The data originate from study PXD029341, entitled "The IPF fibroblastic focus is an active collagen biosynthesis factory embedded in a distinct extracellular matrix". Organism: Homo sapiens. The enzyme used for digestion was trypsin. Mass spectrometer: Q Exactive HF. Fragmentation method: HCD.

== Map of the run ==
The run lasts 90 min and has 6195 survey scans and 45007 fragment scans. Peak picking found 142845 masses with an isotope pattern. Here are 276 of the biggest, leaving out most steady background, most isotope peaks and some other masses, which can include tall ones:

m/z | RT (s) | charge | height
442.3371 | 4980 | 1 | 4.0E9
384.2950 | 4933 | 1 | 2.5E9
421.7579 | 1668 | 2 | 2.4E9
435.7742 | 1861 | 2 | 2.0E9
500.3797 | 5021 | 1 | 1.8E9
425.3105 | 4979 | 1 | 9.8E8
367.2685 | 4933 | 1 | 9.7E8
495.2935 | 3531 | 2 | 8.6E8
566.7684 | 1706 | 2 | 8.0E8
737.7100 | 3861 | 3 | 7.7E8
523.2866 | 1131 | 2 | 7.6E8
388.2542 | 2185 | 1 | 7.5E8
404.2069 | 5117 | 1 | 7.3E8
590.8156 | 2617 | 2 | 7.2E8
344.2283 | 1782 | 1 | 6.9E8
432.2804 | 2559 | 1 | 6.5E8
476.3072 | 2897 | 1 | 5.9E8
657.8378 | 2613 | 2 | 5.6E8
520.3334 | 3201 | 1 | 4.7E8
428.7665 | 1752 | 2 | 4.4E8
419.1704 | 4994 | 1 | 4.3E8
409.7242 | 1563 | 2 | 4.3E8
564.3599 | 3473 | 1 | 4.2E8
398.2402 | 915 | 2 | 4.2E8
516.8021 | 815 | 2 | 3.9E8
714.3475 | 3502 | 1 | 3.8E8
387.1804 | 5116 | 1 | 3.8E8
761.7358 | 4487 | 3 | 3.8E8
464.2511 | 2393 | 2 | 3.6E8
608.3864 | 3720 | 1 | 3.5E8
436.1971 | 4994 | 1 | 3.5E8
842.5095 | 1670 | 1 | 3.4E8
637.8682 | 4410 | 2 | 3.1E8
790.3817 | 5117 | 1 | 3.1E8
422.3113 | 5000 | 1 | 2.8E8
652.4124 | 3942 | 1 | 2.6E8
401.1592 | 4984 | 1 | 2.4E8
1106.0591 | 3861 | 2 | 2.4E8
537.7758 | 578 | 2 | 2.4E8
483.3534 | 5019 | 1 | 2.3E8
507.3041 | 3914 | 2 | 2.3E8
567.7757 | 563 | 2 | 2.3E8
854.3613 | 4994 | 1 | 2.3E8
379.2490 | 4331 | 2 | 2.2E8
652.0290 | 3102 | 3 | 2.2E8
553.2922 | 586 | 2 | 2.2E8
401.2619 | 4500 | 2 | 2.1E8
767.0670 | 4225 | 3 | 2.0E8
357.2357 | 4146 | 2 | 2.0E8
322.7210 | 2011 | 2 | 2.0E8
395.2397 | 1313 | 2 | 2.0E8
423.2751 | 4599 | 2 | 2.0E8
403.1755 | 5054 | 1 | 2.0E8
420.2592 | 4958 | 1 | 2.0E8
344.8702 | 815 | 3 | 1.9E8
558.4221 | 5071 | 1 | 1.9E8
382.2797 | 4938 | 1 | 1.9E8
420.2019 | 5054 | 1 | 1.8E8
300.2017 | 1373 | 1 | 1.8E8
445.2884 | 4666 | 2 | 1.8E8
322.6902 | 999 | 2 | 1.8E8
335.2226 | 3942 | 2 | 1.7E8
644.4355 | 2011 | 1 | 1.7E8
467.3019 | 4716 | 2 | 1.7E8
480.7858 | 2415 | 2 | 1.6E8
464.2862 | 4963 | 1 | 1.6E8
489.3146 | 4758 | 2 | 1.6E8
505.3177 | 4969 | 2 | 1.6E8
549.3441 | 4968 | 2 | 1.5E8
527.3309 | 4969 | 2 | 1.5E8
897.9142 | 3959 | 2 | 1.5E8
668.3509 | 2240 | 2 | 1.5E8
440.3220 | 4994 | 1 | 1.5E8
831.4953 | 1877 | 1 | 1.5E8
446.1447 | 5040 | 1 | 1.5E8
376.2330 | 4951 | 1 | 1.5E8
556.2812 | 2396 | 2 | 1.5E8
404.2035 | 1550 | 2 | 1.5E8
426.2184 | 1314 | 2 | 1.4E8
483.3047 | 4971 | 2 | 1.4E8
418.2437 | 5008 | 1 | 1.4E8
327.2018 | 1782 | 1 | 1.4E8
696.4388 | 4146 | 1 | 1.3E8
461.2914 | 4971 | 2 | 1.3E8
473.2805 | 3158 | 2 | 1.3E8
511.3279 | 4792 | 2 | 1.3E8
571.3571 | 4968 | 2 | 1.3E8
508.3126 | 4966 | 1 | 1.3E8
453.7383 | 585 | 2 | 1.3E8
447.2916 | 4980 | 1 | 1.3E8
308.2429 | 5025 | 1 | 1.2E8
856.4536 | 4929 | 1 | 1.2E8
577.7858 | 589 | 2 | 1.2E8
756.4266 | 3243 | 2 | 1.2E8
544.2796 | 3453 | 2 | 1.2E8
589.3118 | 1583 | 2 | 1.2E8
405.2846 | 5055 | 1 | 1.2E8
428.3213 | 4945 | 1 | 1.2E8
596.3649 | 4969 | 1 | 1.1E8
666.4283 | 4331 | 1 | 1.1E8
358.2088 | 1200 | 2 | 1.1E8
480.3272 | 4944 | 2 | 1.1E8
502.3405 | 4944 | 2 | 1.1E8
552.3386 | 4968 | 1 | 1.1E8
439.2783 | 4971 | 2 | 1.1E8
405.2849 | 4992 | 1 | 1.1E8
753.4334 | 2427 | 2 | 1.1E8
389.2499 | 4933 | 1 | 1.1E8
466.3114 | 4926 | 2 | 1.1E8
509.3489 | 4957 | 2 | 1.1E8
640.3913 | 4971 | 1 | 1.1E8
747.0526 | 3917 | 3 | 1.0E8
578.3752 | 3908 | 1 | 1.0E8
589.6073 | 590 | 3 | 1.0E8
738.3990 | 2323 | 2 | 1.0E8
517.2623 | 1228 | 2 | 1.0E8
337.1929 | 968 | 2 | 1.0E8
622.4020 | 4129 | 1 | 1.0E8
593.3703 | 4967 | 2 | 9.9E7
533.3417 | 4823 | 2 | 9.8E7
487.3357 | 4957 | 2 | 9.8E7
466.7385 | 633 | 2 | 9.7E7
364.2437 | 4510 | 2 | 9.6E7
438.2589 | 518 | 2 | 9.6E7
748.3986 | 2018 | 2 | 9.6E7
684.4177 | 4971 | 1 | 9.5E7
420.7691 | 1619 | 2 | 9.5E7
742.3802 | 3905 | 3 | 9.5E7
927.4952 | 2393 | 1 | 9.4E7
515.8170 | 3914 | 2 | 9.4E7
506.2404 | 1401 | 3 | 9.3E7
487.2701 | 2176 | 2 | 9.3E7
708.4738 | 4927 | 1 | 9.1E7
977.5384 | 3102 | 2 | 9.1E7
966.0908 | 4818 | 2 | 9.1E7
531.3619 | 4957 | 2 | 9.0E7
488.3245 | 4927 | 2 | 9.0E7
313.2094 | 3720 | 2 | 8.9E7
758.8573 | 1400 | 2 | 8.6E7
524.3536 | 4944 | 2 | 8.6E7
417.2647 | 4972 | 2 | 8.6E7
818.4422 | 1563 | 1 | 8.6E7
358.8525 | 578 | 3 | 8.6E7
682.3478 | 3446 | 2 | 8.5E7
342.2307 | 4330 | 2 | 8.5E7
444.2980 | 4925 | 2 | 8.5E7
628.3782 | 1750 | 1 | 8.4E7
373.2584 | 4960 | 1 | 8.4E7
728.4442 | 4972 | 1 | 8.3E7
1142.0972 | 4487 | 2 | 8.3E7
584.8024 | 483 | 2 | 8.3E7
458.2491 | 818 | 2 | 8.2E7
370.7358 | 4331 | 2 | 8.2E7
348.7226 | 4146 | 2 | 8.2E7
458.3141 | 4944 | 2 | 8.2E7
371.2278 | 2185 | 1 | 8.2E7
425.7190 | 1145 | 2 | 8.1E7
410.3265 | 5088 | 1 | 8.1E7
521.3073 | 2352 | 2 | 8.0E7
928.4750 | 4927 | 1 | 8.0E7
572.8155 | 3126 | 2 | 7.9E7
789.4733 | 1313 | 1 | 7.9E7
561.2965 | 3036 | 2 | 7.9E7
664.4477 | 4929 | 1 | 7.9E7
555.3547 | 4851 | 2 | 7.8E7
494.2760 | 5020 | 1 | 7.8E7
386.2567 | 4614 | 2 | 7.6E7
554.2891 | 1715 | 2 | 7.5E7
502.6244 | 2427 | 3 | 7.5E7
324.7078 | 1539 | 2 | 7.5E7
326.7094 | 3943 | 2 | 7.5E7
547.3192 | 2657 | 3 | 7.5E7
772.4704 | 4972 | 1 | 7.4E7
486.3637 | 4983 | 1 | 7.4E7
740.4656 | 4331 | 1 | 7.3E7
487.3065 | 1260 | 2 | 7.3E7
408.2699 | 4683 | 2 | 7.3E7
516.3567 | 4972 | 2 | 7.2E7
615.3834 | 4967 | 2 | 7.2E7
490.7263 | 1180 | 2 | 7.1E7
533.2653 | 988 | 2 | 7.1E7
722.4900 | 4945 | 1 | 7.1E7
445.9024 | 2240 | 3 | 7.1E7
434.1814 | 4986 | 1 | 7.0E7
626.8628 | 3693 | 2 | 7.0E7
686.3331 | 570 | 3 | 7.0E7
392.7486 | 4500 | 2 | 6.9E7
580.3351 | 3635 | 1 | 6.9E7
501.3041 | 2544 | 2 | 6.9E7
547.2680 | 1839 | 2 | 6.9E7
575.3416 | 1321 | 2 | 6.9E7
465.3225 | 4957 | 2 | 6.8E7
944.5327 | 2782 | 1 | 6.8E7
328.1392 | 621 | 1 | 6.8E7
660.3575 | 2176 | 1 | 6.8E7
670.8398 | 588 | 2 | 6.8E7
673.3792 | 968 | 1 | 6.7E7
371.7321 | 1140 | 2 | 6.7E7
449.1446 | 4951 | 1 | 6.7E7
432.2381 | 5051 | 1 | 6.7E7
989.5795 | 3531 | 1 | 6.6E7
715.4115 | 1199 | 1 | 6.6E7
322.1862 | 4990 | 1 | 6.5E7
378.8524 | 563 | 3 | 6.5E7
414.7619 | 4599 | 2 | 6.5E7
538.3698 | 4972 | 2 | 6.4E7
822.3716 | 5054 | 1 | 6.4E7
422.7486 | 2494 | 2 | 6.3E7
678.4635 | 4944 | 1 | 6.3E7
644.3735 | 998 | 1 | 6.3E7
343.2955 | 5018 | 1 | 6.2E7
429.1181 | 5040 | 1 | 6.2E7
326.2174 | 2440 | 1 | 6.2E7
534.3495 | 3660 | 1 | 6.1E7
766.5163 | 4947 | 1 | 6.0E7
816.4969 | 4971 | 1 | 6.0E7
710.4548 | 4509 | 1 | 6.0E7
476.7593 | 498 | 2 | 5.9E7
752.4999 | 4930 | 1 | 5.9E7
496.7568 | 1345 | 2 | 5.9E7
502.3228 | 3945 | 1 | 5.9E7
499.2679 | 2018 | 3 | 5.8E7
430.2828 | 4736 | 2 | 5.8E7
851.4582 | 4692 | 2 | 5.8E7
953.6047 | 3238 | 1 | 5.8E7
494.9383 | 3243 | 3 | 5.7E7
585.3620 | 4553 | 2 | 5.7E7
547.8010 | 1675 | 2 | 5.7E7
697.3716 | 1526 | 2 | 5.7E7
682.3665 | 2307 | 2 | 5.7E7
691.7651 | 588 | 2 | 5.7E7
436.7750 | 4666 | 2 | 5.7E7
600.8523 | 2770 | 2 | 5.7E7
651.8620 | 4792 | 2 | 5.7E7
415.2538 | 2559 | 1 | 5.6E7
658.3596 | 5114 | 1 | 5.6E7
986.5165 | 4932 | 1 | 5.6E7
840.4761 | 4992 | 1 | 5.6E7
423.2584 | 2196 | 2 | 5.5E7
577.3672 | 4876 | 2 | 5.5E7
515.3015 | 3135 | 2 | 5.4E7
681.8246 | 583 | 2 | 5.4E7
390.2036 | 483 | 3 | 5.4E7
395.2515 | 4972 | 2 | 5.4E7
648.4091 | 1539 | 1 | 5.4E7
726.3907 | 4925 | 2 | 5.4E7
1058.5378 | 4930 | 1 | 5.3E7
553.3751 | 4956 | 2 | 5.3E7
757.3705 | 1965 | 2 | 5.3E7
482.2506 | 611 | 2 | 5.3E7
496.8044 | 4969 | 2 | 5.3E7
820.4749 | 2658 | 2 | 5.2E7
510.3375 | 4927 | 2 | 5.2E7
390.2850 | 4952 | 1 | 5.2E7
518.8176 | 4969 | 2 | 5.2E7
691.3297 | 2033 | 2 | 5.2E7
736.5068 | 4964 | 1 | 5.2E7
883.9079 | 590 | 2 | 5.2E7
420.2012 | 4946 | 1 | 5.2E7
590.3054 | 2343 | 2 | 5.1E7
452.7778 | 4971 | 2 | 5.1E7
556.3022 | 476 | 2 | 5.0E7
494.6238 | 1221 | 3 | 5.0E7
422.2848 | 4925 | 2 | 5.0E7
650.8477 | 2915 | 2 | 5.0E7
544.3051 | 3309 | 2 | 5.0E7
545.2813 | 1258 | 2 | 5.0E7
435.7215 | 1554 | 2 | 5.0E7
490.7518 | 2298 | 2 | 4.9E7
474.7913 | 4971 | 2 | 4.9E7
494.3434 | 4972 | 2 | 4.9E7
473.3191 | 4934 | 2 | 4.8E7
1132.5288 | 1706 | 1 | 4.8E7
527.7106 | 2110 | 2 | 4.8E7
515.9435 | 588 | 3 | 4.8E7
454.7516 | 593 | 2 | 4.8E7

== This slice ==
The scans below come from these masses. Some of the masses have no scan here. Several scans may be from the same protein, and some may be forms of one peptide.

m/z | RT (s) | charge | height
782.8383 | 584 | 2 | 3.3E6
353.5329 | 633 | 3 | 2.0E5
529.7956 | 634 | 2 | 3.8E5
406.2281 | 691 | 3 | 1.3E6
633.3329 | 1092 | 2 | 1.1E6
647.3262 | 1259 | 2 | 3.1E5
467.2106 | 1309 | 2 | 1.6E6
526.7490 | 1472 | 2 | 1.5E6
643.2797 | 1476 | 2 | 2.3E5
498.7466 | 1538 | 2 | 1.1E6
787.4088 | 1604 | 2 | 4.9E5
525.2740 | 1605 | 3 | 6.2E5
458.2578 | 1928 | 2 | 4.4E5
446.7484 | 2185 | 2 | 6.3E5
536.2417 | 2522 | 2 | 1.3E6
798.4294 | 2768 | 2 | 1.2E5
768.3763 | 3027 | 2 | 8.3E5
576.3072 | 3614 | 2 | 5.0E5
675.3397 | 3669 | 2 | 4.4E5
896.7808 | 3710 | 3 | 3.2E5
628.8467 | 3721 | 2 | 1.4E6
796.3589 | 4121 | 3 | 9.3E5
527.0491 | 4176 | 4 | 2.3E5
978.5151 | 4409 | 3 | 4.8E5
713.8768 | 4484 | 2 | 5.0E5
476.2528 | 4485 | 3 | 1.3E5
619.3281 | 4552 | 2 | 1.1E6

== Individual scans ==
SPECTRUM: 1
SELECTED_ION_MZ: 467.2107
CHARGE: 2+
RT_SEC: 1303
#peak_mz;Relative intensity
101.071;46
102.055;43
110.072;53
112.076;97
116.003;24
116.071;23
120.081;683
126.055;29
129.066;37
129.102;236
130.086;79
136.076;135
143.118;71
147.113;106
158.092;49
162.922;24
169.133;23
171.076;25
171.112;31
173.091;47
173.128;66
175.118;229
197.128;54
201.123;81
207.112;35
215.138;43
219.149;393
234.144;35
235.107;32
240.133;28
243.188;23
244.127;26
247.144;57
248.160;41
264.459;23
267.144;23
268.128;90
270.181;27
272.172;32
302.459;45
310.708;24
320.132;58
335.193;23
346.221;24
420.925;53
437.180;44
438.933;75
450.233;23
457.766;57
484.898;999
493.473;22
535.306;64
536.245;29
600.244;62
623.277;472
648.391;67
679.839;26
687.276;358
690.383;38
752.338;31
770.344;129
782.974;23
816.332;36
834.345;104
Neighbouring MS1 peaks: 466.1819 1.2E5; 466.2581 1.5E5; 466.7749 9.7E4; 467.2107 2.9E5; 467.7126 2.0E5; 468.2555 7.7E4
Explained peaks: 120.081 [imm. F], 623.277 [y5-CH4SO], 219.149 [a2], 687.276 [y5], 175.118 [y1], 136.076 [imm. Y], 770.344 [y6-CH4SO], 834.345 [y6], 600.244 [y4], 247.144 [b2], 158.092 [y1-NH3], 437.180 [y3], 816.332 [y6-H2O], 536.245 [y4-CH4SO]
Proposed peptides:
1. VFSYM(+15.99)DR (prob. 0.99)
Protein: Antigen peptide transporter 2 (TAP2, Q03519)

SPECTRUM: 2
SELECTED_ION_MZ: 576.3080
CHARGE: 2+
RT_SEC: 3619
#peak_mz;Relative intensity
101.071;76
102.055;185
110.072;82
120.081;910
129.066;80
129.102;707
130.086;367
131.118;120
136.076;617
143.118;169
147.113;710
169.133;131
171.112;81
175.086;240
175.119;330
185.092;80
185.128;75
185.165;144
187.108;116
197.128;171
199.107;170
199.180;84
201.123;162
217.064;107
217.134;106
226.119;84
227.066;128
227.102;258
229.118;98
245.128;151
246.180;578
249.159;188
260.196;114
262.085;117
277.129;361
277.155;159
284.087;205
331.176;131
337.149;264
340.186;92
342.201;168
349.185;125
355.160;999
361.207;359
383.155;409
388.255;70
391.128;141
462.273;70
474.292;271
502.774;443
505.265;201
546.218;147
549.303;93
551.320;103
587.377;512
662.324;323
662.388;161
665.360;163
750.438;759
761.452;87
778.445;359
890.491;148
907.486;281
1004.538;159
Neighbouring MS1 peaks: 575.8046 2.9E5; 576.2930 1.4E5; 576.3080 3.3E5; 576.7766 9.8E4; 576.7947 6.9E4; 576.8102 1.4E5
Explained peaks: 120.081 [imm. F], 147.113 [y1], 129.102 [y1-H2O], 136.076 [imm. Y], 502.774 [y8 2+], 130.086 [y1-NH3], 778.445 [y6], 907.486 [y7], 102.055 [imm. E], 665.360 [y5], 1004.538 [y8], 245.128 [b2], 260.196 [y2], 217.134 [a2], 551.320 [y4], 340.186 [internal PEL], 101.071 [imm. Q], 388.255 [y3]
Proposed peptides:
1. FPELNYQLK (prob. 0.99)
Protein: Signal transducer and activator of transcription 3 (STAT3, P40763)

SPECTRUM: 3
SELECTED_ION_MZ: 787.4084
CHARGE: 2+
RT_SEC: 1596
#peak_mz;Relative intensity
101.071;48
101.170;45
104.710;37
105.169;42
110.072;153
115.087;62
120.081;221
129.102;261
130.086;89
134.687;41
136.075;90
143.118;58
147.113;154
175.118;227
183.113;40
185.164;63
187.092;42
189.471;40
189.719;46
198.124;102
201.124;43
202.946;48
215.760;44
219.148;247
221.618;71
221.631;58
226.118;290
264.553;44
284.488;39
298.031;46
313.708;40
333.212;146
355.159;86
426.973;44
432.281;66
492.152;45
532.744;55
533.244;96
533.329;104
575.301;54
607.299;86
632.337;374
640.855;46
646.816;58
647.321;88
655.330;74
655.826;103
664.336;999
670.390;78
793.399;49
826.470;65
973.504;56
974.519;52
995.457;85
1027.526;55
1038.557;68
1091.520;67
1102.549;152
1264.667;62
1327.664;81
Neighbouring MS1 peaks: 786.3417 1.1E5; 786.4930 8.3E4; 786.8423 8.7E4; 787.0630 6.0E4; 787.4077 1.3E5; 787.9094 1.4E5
Explained peaks: 664.336 [y12 2+], 632.337 [y12-CH4SO 2+], 226.118 [internal PQ], 129.102 [y1-H2O], 219.148 [a2], 120.081 [imm. F], 147.113 [y1], 110.072 [imm. H], 1102.549 [y10], 333.212 [y3], 533.329 [y5], 655.826 [y12-H2O 2+ M+1], 198.124 [internal PQ-CO], 130.086 [y1-NH3], 607.299 [y11-NH3 2+], 355.159 [internal PQE], 1327.664 [y12], 670.390 [y6], 655.330 [y12-H2O 2+], 1038.557 [y10-CH4SO], 432.281 [y4], 826.470 [y8], 973.504 [y9], 101.071 [imm. Q], 201.124 [internal TV], 183.113 [internal TV-H2O]
Proposed peptides:
1. FVPQEM(+15.99)GVHTVSVK (prob. 0.99)
Protein: Filamin-B (FLNB, O75369)

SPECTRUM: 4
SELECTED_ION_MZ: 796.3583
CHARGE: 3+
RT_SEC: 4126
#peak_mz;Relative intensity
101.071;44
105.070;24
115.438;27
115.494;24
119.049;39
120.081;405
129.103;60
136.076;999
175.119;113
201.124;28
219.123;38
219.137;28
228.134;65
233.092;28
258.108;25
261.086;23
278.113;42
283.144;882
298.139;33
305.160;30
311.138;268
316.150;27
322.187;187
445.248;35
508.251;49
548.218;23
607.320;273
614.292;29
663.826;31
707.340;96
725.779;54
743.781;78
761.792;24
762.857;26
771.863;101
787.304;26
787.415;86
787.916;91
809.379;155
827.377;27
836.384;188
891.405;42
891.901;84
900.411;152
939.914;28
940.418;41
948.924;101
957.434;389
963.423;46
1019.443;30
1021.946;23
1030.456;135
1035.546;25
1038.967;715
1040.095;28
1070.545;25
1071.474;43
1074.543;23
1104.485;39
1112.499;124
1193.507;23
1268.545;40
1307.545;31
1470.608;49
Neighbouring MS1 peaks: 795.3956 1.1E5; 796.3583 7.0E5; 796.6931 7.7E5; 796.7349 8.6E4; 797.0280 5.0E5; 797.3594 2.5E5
Explained peaks: 136.076 [imm. Y], 283.144 [a2], 1038.967 [y17 2+], 120.081 [imm. F], 957.434 [y16 2+], 607.320 [y5], 311.138 [b2], 836.384 [y14 2+], 322.187 [y2], 809.379 [y7], 900.411 [y15 2+], 1030.456 [y17-NH3 2+], 1112.499 [y18 2+], 175.119 [y1], 948.924 [y16-NH3 2+], 771.863 [y13 2+], 707.340 [y12 2+], 891.901 [y15-NH3 2+], 508.251 [y4], 101.071 [imm. Q], 1071.474 [y9], 891.405 [y15-H2O 2+], 278.113 [internal YN], 940.418 [b15 2+], 298.139 [internal ESV-H2O], 663.826 [y11 2+], 305.160 [y2-NH3], 614.292 [y10 2+], 316.150 [internal ESV], 827.377 [y14-H2O 2+], 762.857 [y13-H2O 2+], 258.108 [internal QE]
Proposed peptides:
1. YFYNQEESVRFDSDVGEFR (prob. 0.99)
Protein: HLA class II histocompatibility antigen, DRB1 beta chain (HLA-DRB1, P01911)

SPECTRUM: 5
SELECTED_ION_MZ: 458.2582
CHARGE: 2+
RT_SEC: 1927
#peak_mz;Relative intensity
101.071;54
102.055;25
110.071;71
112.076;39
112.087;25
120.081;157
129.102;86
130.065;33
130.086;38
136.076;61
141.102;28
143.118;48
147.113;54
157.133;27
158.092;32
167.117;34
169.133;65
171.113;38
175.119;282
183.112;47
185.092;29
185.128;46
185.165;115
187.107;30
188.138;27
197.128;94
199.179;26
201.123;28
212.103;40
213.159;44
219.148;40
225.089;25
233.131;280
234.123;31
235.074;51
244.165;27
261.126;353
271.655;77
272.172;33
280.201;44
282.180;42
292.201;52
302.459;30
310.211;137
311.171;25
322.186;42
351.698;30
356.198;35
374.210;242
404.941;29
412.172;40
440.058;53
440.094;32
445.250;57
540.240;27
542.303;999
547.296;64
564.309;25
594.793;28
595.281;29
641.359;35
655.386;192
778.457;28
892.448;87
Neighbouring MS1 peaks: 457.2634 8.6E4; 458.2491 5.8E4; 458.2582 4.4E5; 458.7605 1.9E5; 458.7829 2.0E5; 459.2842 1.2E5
Explained peaks: 542.303 [y6], 261.126 [b2], 175.119 [y1], 233.131 [a2], 374.210 [b3], 655.386 [y7], 310.211 [b3-CH4SO], 197.128 [b2-CH4SO], 271.655 [y6 2+], 445.250 [y5], 212.103 [internal PGG], 356.198 [b3-H2O], 158.092 [y1-NH3], 311.171 [internal PGGV], 112.087 [imm. R-NH3]
Proposed peptides:
1. M(+15.99)LLPGGVGR (prob. 0.98)
Protein: Olfactomedin-like protein 1 (OLFML1, Q6UWY5)

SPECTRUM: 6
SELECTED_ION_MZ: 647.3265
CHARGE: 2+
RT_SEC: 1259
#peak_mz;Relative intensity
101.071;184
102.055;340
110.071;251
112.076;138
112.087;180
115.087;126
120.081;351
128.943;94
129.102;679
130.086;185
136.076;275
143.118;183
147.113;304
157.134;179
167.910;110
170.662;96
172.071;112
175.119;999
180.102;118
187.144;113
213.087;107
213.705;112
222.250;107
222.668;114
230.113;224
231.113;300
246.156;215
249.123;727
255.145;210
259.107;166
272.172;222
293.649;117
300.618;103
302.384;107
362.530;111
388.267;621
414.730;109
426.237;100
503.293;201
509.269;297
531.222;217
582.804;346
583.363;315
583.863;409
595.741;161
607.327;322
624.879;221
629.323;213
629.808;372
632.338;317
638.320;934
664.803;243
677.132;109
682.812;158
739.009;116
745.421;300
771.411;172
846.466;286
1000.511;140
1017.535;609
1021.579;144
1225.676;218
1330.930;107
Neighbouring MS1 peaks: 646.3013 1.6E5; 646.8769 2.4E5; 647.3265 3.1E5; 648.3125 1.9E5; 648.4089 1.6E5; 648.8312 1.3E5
Explained peaks: 175.119 [y1], 638.320 [prec-H2O 2+], 249.123 [a2], 388.267 [y3], 1017.535 [y9], 120.081 [imm. F], 582.804 [y10 2+], 102.055 [a1], 632.338 [y5], 745.421 [y6], 509.269 [y9 2+], 846.466 [y7], 531.222 [b5-H2O], 246.156 [y2], 503.293 [y4], 112.087 [imm. R-NH3], 259.107 [b2-H2O], 1000.511 [y9-NH3], 172.071 [internal GN], 414.730 [y7-H2O 2+]
Proposed peptides:
1. EFGNTLEDK(+14.02)AR (prob. 0.90)
Protein: Apolipoprotein C-I (APOC1, P02654)

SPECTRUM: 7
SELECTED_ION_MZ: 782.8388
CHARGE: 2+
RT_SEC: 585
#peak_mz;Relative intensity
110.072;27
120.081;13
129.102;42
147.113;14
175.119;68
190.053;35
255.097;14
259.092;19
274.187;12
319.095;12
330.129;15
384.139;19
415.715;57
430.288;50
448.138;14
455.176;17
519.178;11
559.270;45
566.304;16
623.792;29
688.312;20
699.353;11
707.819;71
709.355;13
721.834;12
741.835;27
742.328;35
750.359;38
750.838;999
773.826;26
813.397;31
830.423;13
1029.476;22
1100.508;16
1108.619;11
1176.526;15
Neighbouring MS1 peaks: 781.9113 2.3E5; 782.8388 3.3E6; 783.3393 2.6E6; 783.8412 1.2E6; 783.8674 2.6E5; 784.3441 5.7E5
Explained peaks: 750.838 [prec-CH4SO 2+], 175.119 [y1], 415.715 [y8 2+], 430.288 [y3], 559.270 [y11 2+], 190.053 [b1], 813.397 [y8-NH3], 623.792 [y12 2+], 773.826 [prec-H2O 2+], 1029.476 [y10-NH3], 688.312 [y13 2+], 384.139 [b3-CH4SO], 455.176 [b4-CH4SO], 1100.508 [y11-NH3], 330.129 [internal EEA], 448.138 [b3], 255.097 [b2-CH4SO], 830.423 [y8], 319.095 [b2], 274.187 [y2], 699.353 [y6-NH3], 519.178 [b4]
Proposed peptides:
1. (+42.01)-M(+15.99)EEASEGGGNDRVR (prob. 0.99)
Protein: Vesicle-associated membrane protein 8 (VAMP8, Q9BV40)

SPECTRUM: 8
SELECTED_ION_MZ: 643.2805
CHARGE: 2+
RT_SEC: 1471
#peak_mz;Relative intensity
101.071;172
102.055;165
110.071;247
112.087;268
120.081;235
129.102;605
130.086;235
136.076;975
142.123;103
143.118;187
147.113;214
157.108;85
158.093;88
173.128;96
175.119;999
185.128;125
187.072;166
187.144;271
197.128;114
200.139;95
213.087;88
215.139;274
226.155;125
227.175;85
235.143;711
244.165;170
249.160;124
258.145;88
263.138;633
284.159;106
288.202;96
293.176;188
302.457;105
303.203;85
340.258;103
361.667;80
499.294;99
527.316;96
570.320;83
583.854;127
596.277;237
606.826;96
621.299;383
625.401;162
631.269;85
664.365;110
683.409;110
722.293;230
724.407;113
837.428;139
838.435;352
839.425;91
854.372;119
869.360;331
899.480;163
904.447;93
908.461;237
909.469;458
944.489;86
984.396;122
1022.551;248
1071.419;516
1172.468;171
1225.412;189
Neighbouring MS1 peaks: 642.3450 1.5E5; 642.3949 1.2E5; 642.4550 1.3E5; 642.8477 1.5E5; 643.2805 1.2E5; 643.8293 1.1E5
Explained peaks: 175.119 [y1], 1071.419 [y9], 869.360 [y7], 215.139 [b2], 187.144 [a2], 112.087 [imm. R-NH3], 120.081 [imm. F], 722.293 [y6], 1172.468 [y10], 102.055 [imm. E], 984.396 [y8], 197.128 [b2-H2O], 284.159 [b3-H2O], 158.093 [y1-NH3], 157.108 [y1-H2O]
Proposed peptides:
1. ITSDFSSEEDR (prob. 0.99)
Protein: Nesprin-2 (SYNE2, Q8WXH0)

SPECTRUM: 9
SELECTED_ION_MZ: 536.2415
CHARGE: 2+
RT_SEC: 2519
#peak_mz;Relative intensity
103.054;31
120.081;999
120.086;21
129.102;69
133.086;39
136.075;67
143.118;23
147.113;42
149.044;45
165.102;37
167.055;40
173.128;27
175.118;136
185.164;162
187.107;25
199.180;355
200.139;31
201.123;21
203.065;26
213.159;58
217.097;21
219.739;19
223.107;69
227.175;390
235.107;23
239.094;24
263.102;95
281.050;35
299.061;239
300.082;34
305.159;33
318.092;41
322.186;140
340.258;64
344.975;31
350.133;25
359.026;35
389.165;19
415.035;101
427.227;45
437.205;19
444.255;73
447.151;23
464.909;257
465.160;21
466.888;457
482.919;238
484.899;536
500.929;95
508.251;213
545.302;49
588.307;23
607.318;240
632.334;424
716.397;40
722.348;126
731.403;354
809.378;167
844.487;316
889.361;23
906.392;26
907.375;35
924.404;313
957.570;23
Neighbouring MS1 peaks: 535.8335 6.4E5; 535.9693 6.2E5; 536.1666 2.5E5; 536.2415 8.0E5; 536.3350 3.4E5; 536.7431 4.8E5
Against scan 4, the neutral mass is about 1315.58 Da lighter. Shared peaks include that scan's y1, y2, y4, y5 and y7.
Explained peaks: 120.081 [imm. F], 924.404 [y8], 607.318 [y5], 508.251 [y4], 809.378 [y7], 322.186 [y2], 175.118 [y1], 722.348 [y6], 263.102 [b2], 318.092 [internal DSD], 907.375 [y8-NH3], 300.082 [internal DSD-H2O], 305.159 [y2-NH3], 906.392 [y8-H2O], 350.133 [b3], 235.107 [a2], 447.151 [b4-H2O], 465.160 [b4]
Proposed peptides:
1. FDSDVGEFR (prob. 0.99)
Protein: HLA class II histocompatibility antigen, DRB1 beta chain (HLA-DRB1, P01911) (or a close relative)

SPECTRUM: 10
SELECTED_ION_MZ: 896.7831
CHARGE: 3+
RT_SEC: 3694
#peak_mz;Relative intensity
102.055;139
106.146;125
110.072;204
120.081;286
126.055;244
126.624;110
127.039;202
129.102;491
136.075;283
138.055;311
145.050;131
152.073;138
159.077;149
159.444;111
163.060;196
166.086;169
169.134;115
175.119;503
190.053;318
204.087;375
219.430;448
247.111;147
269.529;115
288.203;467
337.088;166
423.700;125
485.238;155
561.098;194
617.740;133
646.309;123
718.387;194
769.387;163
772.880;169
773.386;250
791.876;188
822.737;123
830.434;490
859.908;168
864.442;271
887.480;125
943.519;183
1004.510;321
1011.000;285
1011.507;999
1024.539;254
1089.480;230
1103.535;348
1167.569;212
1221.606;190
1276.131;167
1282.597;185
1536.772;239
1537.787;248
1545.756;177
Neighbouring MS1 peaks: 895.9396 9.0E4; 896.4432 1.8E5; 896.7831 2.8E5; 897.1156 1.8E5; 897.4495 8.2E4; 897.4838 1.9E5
Explained peaks: 175.119 [y1], 830.434 [y7], 288.203 [y2], 1004.510 [b9], 136.075 [imm. Y], 1167.569 [b10], 718.387 [b6], 1221.606 [y10], 791.876 [b14 2+], 1282.597 [b11], 943.519 [y8], 102.055 [imm. E], 646.309 [y5]
Proposed peptides:
1. LLRGYDQSAYDGKDYIALNEDLR (prob. 0.99)
Protein: HLA class I histocompatibility antigen, C alpha chain (HLA-C, P10321)

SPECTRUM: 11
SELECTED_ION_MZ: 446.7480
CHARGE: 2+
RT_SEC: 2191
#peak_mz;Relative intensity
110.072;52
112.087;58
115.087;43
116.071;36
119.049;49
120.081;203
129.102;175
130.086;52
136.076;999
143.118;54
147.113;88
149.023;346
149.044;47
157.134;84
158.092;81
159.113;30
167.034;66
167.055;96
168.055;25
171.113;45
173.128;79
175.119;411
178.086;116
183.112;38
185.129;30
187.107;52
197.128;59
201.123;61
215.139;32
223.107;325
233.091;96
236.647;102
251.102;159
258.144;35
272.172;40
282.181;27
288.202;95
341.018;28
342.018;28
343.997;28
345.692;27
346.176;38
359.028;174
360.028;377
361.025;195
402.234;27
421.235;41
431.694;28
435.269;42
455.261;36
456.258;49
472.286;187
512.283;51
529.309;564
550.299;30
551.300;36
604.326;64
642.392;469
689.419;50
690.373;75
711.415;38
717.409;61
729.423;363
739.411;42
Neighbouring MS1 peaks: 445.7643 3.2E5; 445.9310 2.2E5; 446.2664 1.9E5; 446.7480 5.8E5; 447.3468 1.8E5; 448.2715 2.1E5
Explained peaks: 136.076 [imm. Y], 529.309 [y5], 642.392 [y6], 175.119 [y1], 729.423 [y7], 223.107 [a2], 472.286 [y4], 251.102 [b2], 236.647 [y4 2+], 233.091 [b2-H2O], 288.202 [y2], 158.092 [y1-NH3], 173.128 [internal SL-CO], 201.123 [internal SL], 112.087 [imm. R-NH3], 143.118 [internal LG-CO], 512.283 [y5-NH3], 171.113 [internal LG], 346.176 [b3-H2O], 711.415 [y7-H2O], 183.112 [internal SL-H2O], 455.261 [y4-NH3], 258.144 [internal SLG]
Proposed peptides:
1. YSLGPSLR (prob. 0.99)
Protein: Inositol 1,4,5-trisphosphate-gated calcium channel ITPR3 (ITPR3, Q14573)

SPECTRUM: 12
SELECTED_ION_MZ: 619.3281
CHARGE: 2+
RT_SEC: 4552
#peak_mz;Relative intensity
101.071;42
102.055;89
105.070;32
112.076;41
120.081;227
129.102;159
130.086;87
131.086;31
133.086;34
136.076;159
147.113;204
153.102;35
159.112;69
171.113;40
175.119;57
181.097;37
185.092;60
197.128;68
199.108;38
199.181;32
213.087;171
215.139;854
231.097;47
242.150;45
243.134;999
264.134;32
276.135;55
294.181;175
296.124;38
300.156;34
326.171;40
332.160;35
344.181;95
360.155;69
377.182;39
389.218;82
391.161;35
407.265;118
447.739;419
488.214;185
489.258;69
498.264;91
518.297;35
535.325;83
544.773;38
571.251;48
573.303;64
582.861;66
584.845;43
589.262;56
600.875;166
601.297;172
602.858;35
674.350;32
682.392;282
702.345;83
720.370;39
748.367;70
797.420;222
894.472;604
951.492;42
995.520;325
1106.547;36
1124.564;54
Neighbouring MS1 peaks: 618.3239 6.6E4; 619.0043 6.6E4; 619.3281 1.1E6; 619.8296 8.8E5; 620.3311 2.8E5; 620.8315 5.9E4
Explained peaks: 243.134 [b2], 215.139 [a2], 894.472 [y7], 447.739 [y7 2+], 995.520 [y8], 147.113 [y1], 213.087 [internal ET-H2O], 129.102 [y1-H2O], 136.076 [imm. Y], 344.181 [b3], 498.264 [y8 2+], 102.055 [imm. E], 130.086 [y1-NH3], 702.345 [b6-H2O], 489.258 [y8-H2O 2+], 1124.564 [y9], 231.097 [internal ET], 326.171 [b3-H2O], 720.370 [b6], 1106.547 [y9-H2O], 518.297 [y4]
Proposed peptides:
1. LETRGYNEKK (prob. 0.80)
Protein: Adenylate kinase isoenzyme 6 (AK6, Q9Y3D8), if the peptide is right

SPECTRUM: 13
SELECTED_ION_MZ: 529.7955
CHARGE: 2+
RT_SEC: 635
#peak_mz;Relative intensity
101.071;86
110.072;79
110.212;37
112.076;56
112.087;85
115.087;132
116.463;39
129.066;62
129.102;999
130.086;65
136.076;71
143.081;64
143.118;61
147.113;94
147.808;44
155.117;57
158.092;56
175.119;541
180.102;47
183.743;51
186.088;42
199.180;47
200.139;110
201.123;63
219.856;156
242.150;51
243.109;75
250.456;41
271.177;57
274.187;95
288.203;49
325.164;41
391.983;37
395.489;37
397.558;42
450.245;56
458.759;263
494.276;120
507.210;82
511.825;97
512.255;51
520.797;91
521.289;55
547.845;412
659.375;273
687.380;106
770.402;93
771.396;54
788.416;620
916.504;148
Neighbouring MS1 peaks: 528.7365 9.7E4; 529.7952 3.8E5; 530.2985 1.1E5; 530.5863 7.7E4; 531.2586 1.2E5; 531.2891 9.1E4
Explained peaks: 788.416 [y6], 175.119 [y1], 659.375 [y5], 458.759 [y7 2+], 916.504 [y7], 115.087 [a2], 494.276 [y8 2+], 200.139 [internal AK], 770.402 [y6-H2O], 520.797 [prec-H2O 2+], 112.087 [imm. R-NH3], 143.081 [b2], 271.177 [b3], 450.245 [y7-NH3 2+], 158.092 [y1-NH3], 521.289 [prec-NH3 2+], 771.396 [b7], 288.203 [y2]
Proposed peptides:
1. AAKEEELLR (prob. 0.99)
Protein: Differentially expressed in FDCP 6 homolog (DEF6, Q9H4E7)

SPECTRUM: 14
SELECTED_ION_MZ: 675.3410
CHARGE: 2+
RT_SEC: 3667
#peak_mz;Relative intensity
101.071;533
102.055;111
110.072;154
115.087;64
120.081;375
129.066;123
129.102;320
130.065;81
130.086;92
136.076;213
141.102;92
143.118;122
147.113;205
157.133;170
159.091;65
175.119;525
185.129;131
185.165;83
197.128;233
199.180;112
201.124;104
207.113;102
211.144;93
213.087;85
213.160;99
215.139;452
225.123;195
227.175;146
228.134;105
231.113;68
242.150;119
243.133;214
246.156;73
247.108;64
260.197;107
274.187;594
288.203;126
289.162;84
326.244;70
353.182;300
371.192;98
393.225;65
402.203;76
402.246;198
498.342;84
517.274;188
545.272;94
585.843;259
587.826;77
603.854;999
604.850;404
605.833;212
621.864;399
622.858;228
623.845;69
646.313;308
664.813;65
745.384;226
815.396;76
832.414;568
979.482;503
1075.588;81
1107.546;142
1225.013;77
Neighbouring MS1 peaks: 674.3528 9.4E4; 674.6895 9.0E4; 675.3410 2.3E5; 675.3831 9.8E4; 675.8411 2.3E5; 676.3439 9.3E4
Explained peaks: 832.414 [y7], 101.071 [imm. Q], 175.119 [y1], 979.482 [y8], 215.139 [a2], 120.081 [imm. F], 646.313 [y5], 353.182 [b3-H2O], 745.384 [y6], 243.133 [b2], 402.246 [y3], 225.123 [b2-H2O], 517.274 [y4], 1107.546 [y9], 102.055 [a1], 371.192 [b3], 545.272 [y9-H2O 2+], 289.162 [y2], 815.396 [b7-H2O]
Proposed peptides:
1. ELQFSVEDINR (prob. 0.99)
Protein: Ankyrin-1 (ANK1, P16157)

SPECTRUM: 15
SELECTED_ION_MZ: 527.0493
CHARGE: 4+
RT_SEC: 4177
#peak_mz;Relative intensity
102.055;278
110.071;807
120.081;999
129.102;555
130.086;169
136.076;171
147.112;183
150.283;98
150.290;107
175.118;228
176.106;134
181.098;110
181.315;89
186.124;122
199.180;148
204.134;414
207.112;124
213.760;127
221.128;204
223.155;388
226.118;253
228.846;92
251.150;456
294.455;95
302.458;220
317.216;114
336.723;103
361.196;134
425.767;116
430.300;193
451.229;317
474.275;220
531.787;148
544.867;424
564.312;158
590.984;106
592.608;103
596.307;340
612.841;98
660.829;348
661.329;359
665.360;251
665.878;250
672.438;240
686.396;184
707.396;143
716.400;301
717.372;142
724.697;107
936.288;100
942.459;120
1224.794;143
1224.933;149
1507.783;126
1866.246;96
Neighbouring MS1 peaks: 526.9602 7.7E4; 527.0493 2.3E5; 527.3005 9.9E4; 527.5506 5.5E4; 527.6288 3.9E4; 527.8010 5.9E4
Explained peaks: 110.071 [imm. H], 129.102 [y1-H2O], 251.150 [b2], 204.134 [y2], 223.155 [a2], 661.329 [b11 2+ M+1], 660.829 [b11 2+], 596.307 [b10 2+], 102.055 [imm. E], 672.438 [y6], 474.275 [b8 2+], 430.300 [y4], 147.112 [y1], 130.086 [y1-NH3], 531.787 [b9 2+], 717.372 [b12 2+], 361.196 [b3-H2O], 186.124 [y2-H2O], 317.216 [y3], 336.723 [y6 2+]
Proposed peptides:
1. HLQLAIRN(+0.98)DEELNKLLGK (prob. 0.60)
2. HLQ(+0.98)LAIRNDEELNKLLGK (prob. 0.25)
The peaks do not settle the modification site.
Protein: Histone H2A type 1-D (H2AC7, P20671) (or a close relative)

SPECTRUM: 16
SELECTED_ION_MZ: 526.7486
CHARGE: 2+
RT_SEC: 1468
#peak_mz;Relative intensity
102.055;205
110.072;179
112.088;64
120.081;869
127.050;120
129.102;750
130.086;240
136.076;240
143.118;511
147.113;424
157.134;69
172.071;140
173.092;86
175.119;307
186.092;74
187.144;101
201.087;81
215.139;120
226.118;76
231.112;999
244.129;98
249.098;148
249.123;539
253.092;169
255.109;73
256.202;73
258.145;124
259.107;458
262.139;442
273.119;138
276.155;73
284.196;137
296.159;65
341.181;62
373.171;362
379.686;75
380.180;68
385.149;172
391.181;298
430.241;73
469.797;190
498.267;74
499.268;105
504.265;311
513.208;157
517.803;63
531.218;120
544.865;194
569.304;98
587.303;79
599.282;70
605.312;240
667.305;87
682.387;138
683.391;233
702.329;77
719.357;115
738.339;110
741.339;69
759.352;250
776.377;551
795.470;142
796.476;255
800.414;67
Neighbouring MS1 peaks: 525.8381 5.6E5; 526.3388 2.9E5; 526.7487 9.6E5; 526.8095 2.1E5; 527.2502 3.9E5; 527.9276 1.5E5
Relative to scan 6, this peptide measures about 241.16 Da lighter. Moved by the same mass: that scan's y3 to 147.113 (y1 here), y4 to 262.139 (y2 here), y5 to 391.181 (y3 here), y6 to 504.265 (y4 here), y7 to 605.312 (y5 here).
Explained peaks: 120.081 [imm. F], 129.102 [y1-H2O], 776.377 [y7], 249.123 [a2], 259.107 [b2-H2O], 262.139 [y2], 147.113 [y1], 373.171 [y3-H2O], 504.265 [y4], 391.181 [y3], 759.352 [y7-NH3], 605.312 [y5], 130.086 [y1-NH3], 102.055 [a1], 172.071 [internal GN], 273.119 [internal GNT], 531.218 [b5-H2O], 215.139 [internal TL], 719.357 [y6], 187.144 [internal TL-CO], 244.129 [y2-H2O], 587.303 [y5-H2O], 702.329 [y6-NH3], 379.686 [y7-H2O 2+], 255.109 [internal GNT-H2O], 380.180 [y7-NH3 2+]
Proposed peptides:
1. EFGNTLEDK (prob. 0.99)
Protein: Apolipoprotein C-I (APOC1, P02654)

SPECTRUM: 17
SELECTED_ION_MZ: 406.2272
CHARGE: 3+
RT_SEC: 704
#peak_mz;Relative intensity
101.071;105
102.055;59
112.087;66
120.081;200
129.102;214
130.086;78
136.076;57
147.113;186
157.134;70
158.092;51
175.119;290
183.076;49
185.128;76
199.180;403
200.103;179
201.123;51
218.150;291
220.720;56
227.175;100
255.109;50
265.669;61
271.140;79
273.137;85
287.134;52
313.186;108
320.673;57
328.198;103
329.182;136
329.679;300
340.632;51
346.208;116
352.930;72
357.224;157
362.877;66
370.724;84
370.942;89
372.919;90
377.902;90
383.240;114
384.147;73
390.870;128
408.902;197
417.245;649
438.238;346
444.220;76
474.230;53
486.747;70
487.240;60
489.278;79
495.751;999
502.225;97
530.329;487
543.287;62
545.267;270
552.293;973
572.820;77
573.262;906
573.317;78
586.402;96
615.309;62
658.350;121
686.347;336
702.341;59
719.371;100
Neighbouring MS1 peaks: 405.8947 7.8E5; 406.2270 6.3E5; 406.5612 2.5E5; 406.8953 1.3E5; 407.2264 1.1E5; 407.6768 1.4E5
Explained peaks: 495.751 [y8 2+], 552.293 [y9 2+], 199.180 [a2], 438.238 [y7 2+], 175.119 [y1], 227.175 [b2], 719.371 [y6], 502.225 [internal DRTE], 489.278 [y4], 486.747 [y8-H2O 2+], 112.087 [imm. R-NH3], 543.287 [y9-H2O 2+], 487.240 [y8-NH3 2+], 702.341 [y6-NH3], 102.055 [imm. E], 474.230 [internal RTES], 158.092 [y1-NH3]
Proposed peptides:
1. LIDRTESLNR (prob. 0.98)
Protein: Lymphocyte-specific protein 1 (LSP1, P33241)
Likely also present: ASREEILAQAK, 3+, precursor 405.89. Ions: 147.113 [y1], 218.150 [y2], 346.208 [y3], 417.245 [y4], 444.220 [b4], 530.329 [y5], 573.262 [b5], 686.347 [b6]

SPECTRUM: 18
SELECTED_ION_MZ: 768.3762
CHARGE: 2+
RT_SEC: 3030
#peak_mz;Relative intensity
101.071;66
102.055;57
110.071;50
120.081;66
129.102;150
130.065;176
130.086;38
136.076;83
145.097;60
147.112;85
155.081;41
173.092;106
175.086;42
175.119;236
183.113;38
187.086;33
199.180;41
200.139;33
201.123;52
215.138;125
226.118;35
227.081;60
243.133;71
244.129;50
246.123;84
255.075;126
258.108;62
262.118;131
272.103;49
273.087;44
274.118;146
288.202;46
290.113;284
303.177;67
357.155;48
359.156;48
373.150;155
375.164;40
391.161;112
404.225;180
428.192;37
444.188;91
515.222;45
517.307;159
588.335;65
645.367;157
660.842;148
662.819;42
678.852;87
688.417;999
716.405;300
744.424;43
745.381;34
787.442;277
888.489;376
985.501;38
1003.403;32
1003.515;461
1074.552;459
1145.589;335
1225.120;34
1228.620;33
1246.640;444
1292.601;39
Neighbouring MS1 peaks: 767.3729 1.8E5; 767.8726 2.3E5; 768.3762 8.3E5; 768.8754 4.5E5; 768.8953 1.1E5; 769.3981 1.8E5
Explained peaks: 1003.515 [y9], 1074.552 [y10], 1246.640 [y12], 888.489 [y8], 1145.589 [y11], 716.405 [y6], 290.113 [b2], 787.442 [y7], 175.119 [y1], 404.225 [y3], 517.307 [y4], 645.367 [y5], 373.150 [b3-H2O], 262.118 [a2], 215.138 [internal IT], 391.161 [b3], 173.092 [internal TA], 444.188 [b4-H2O], 303.177 [y2], 101.071 [imm. Q], 258.108 [internal AAD], 145.097 [internal TA-CO], 244.129 [internal TAA], 272.103 [b2-H2O], 359.156 [internal TAAD], 357.155 [internal W(+15.99)TA-H2O], 515.222 [b5-H2O], 155.081 [internal TA-H2O], 375.164 [internal W(+15.99)TA], 985.501 [y9-H2O], 226.118 [internal TAA-H2O], 1228.620 [y12-H2O]
Proposed peptides:
1. SW(+15.99)TAADTAAQITQR (prob. 0.75)
Protein: HLA class I histocompatibility antigen, C alpha chain (HLA-C, P10321) (or a close relative), if the peptide is right

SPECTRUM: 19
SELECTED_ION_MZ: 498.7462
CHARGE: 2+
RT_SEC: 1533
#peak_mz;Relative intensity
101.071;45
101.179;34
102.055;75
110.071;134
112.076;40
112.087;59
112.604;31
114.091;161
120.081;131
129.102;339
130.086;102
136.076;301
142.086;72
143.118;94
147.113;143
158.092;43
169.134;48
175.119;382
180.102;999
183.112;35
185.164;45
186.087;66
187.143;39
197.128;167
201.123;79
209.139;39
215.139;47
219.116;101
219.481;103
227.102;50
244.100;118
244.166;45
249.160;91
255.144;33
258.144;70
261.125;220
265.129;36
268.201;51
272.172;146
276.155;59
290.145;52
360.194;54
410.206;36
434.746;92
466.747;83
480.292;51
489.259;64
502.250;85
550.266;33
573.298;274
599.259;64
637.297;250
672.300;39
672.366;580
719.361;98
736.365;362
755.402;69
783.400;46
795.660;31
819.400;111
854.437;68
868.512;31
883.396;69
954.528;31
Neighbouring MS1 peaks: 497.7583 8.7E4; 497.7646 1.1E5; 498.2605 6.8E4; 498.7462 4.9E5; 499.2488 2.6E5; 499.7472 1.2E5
Explained peaks: 672.366 [y6-CH4SO], 175.119 [y1], 736.365 [y6], 573.298 [y5-CH4SO], 637.297 [y5], 261.125 [b2], 197.128 [b2-CH4SO], 819.400 [y7-CH4SO], 466.747 [prec-CH4SO 2+], 883.396 [y7], 112.087 [imm. R-NH3], 360.194 [b3], 290.145 [y2], 158.092 [y1-NH3], 550.266 [y4]
Proposed peptides:
1. LM(+15.99)VSM(+15.99)LDR (prob. 0.99)
Protein: Sorcin (SRI, P30626)

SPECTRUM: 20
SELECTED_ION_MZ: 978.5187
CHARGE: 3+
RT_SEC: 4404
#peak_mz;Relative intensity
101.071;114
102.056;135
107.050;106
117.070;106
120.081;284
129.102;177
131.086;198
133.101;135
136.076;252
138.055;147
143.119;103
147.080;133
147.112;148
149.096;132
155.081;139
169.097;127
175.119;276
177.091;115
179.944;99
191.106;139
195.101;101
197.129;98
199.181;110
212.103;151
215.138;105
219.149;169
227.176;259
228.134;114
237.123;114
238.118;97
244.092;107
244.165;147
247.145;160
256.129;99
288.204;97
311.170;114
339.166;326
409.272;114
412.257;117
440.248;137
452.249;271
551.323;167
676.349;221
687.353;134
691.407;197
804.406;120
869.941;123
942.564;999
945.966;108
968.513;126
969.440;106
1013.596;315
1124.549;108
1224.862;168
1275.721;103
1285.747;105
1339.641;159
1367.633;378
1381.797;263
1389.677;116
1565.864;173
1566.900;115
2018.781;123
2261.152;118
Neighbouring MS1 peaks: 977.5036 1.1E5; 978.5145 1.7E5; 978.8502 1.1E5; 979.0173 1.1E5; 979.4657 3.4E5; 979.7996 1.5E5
Explained peaks: 942.564 [y9], 1367.633 [b11], 339.166 [internal PSPG], 1013.596 [y10], 120.081 [imm. F], 1381.797 [y14], 136.076 [imm. Y], 691.407 [y14 2+], 129.102 [y1-H2O], 1565.864 [y16], 219.149 [a2], 247.145 [b2], 1339.641 [a11], 147.112 [y1], 440.248 [internal PGTLA], 101.071 [imm. Q], 256.129 [internal PGT], 238.118 [internal PGT-H2O]
Proposed peptides:
1. VFSYM(+15.99)DRQPNLPSPGTLAPTTLQGVVK via the M+1 peak (prob. 0.45)
2. VFSYMDRQP(+15.99)NLPSPGTLAPTTLQGVVK via the M+1 peak (prob. 0.10)
The peaks do not settle the modification site.
Protein: Antigen peptide transporter 2 (TAP2, Q03519), if the peptide is right

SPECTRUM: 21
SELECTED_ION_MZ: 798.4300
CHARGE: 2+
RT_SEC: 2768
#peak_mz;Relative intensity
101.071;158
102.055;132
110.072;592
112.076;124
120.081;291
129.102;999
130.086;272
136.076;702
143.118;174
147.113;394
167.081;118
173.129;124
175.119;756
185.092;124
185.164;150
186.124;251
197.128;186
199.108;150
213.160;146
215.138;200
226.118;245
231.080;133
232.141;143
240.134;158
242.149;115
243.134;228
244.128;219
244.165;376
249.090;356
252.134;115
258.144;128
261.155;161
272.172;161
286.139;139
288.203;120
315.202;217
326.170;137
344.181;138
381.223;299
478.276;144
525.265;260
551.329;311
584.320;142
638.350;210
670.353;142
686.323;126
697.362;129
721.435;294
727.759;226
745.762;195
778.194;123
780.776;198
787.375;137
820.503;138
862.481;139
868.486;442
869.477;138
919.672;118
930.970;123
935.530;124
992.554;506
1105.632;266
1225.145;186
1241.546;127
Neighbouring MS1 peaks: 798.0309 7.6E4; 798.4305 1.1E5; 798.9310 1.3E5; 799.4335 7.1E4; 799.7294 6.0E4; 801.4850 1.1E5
Explained peaks: 129.102 [y1-H2O], 110.072 [imm. H], 992.554 [y10], 147.113 [y1], 244.165 [y2], 551.329 [y5], 381.223 [y3], 721.435 [y7], 130.086 [y1-NH3], 1105.632 [y11], 243.134 [b2], 215.138 [a2], 286.139 [internal LGD], 344.181 [b3], 820.503 [y8], 326.170 [b3-H2O], 102.055 [imm. E], 935.530 [y9], 242.149 [internal AVA]
Proposed peptides:
1. IETM(+15.99)LGDVAVAVHPK (prob. 0.99)
Protein: Valine--tRNA ligase (VARS1, P26640)

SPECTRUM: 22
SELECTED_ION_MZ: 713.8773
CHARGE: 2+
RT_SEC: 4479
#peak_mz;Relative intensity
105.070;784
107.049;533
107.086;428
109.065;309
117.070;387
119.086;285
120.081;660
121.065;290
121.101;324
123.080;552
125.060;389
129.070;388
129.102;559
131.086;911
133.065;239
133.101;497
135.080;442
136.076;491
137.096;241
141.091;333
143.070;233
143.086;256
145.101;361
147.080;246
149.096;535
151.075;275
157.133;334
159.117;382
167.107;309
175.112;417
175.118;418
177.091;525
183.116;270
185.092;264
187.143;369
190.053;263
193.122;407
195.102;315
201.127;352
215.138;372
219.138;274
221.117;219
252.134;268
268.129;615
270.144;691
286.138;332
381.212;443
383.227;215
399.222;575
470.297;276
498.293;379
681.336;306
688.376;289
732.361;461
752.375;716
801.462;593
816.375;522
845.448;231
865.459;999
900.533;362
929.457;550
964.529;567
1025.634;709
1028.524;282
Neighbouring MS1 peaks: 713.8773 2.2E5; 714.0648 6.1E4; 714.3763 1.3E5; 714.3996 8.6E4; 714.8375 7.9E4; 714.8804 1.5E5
Explained peaks: 865.459 [y7-CH4SO], 752.375 [y6-CH4SO], 268.129 [b3-H2O], 399.222 [b4], 964.529 [y8-CH4SO], 929.457 [y7], 816.375 [y6], 136.076 [imm. Y], 381.212 [b4-H2O], 175.118 [y1], 498.293 [b5], 286.138 [b3], 681.336 [y5-CH4SO], 1028.524 [y8], 470.297 [a5], 185.092 [b2]
Proposed peptides:
1. SPTLVIAYLM(+15.99)M(+15.99)R (prob. 0.99)
Protein: Dual specificity protein phosphatase 3 (DUSP3, P51452)

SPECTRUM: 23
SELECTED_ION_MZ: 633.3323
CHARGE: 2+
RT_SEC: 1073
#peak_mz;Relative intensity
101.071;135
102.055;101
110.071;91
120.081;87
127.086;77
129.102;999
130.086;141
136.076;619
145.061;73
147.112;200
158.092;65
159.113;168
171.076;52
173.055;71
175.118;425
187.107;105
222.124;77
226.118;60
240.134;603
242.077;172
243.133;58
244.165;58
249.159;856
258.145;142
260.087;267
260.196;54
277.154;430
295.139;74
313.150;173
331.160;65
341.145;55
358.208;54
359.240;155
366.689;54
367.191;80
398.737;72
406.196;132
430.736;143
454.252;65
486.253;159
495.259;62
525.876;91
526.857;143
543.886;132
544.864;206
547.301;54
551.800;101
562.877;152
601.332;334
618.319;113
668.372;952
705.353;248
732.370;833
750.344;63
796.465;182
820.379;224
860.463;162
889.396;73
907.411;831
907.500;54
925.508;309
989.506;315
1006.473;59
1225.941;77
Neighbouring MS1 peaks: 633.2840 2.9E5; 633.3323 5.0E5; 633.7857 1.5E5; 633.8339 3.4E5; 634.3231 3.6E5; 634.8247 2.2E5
Explained peaks: 668.372 [y6-CH4SO], 249.159 [a2], 732.370 [y6], 136.076 [imm. Y], 240.134 [internal EK-H2O], 277.154 [b2], 175.118 [y1], 601.332 [prec-CH4SO 2+], 989.506 [y8], 925.508 [y8-CH4SO], 796.465 [y7-CH4SO], 860.463 [y7], 486.253 [y8-H2O 2+], 359.240 [y3], 430.736 [y7 2+], 258.145 [internal EK], 406.196 [b3], 102.055 [imm. E], 551.800 [y9 2+], 398.737 [y7-CH4SO 2+], 158.092 [y1-NH3], 495.259 [y8 2+], 243.133 [internal LE], 366.689 [y6 2+]
Proposed peptides:
1. YLEKPM(+15.99)EIAR (prob. 0.99)
Protein: Signal transducer and activator of transcription 3 (STAT3, P40763)

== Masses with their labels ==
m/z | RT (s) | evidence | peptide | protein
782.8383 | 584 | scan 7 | (+42.01)-M(+15.99)EEASEGGGNDRVR | VAMP8
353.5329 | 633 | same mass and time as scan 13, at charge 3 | AAKEEELLR | DEF6
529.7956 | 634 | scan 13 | AAKEEELLR | DEF6
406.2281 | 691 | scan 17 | LIDRTESLNR | LSP1
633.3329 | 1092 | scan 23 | YLEKPM(+15.99)EIAR | STAT3
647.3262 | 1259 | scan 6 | EFGNTLEDK(+14.02)AR | APOC1
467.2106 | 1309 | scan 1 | VFSYM(+15.99)DR | TAP2
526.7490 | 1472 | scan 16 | EFGNTLEDK | APOC1
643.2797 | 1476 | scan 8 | ITSDFSSEEDR | SYNE2
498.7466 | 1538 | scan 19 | LM(+15.99)VSM(+15.99)LDR | SRI
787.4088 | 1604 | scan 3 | FVPQEM(+15.99)GVHTVSVK | FLNB
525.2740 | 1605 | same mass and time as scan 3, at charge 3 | FVPQEM(+15.99)GVHTVSVK | FLNB
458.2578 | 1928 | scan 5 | M(+15.99)LLPGGVGR | OLFML1
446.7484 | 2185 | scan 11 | YSLGPSLR | ITPR3
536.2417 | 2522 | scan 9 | FDSDVGEFR | HLA-DRB1 (or a close relative)
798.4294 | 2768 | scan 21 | IETM(+15.99)LGDVAVAVHPK | VARS1
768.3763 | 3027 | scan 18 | SW(+15.99)TAADTAAQITQR (uncertain) | HLA-C (or a close relative), if the peptide is right
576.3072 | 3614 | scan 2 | FPELNYQLK | STAT3
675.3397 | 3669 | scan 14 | ELQFSVEDINR | ANK1
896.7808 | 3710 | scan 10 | LLRGYDQSAYDGKDYIALNEDLR | HLA-C
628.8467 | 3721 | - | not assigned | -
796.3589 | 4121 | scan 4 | YFYNQEESVRFDSDVGEFR | HLA-DRB1
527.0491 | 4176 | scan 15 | HLQLAIRN(+0.98)DEELNKLLGK (site uncertain) | H2AC7 (or a close relative)
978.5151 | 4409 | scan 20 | VFSYM(+15.99)DRQPNLPSPGTLAPTTLQGVVK via the M+1 peak (only a guess) | TAP2, if the peptide is right
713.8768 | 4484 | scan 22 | SPTLVIAYLM(+15.99)M(+15.99)R | DUSP3
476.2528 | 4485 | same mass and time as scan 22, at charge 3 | SPTLVIAYLM(+15.99)M(+15.99)R | DUSP3
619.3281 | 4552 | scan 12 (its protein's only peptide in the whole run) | LETRGYNEKK (uncertain) | AK6, if the peptide is right (rests on one peptide)

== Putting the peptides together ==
- Scans 2 and 23: 2 peptides of Signal transducer and activator of transcription 3 (STAT3, P40763). These scans cover residues 94-103 and 355-363 of its 770 residues.
- Scans 4 and 9: 2 peptides of HLA class II histocompatibility antigen, DRB1 beta chain (HLA-DRB1, P01911). These scans cover residues 59-77 of its 266 residues. 1 of the peptides could also come from a close relative.
- Scans 6 and 16: 2 peptides of Apolipoprotein C-I (APOC1, P02654). These scans cover residues 39-49 of its 83 residues.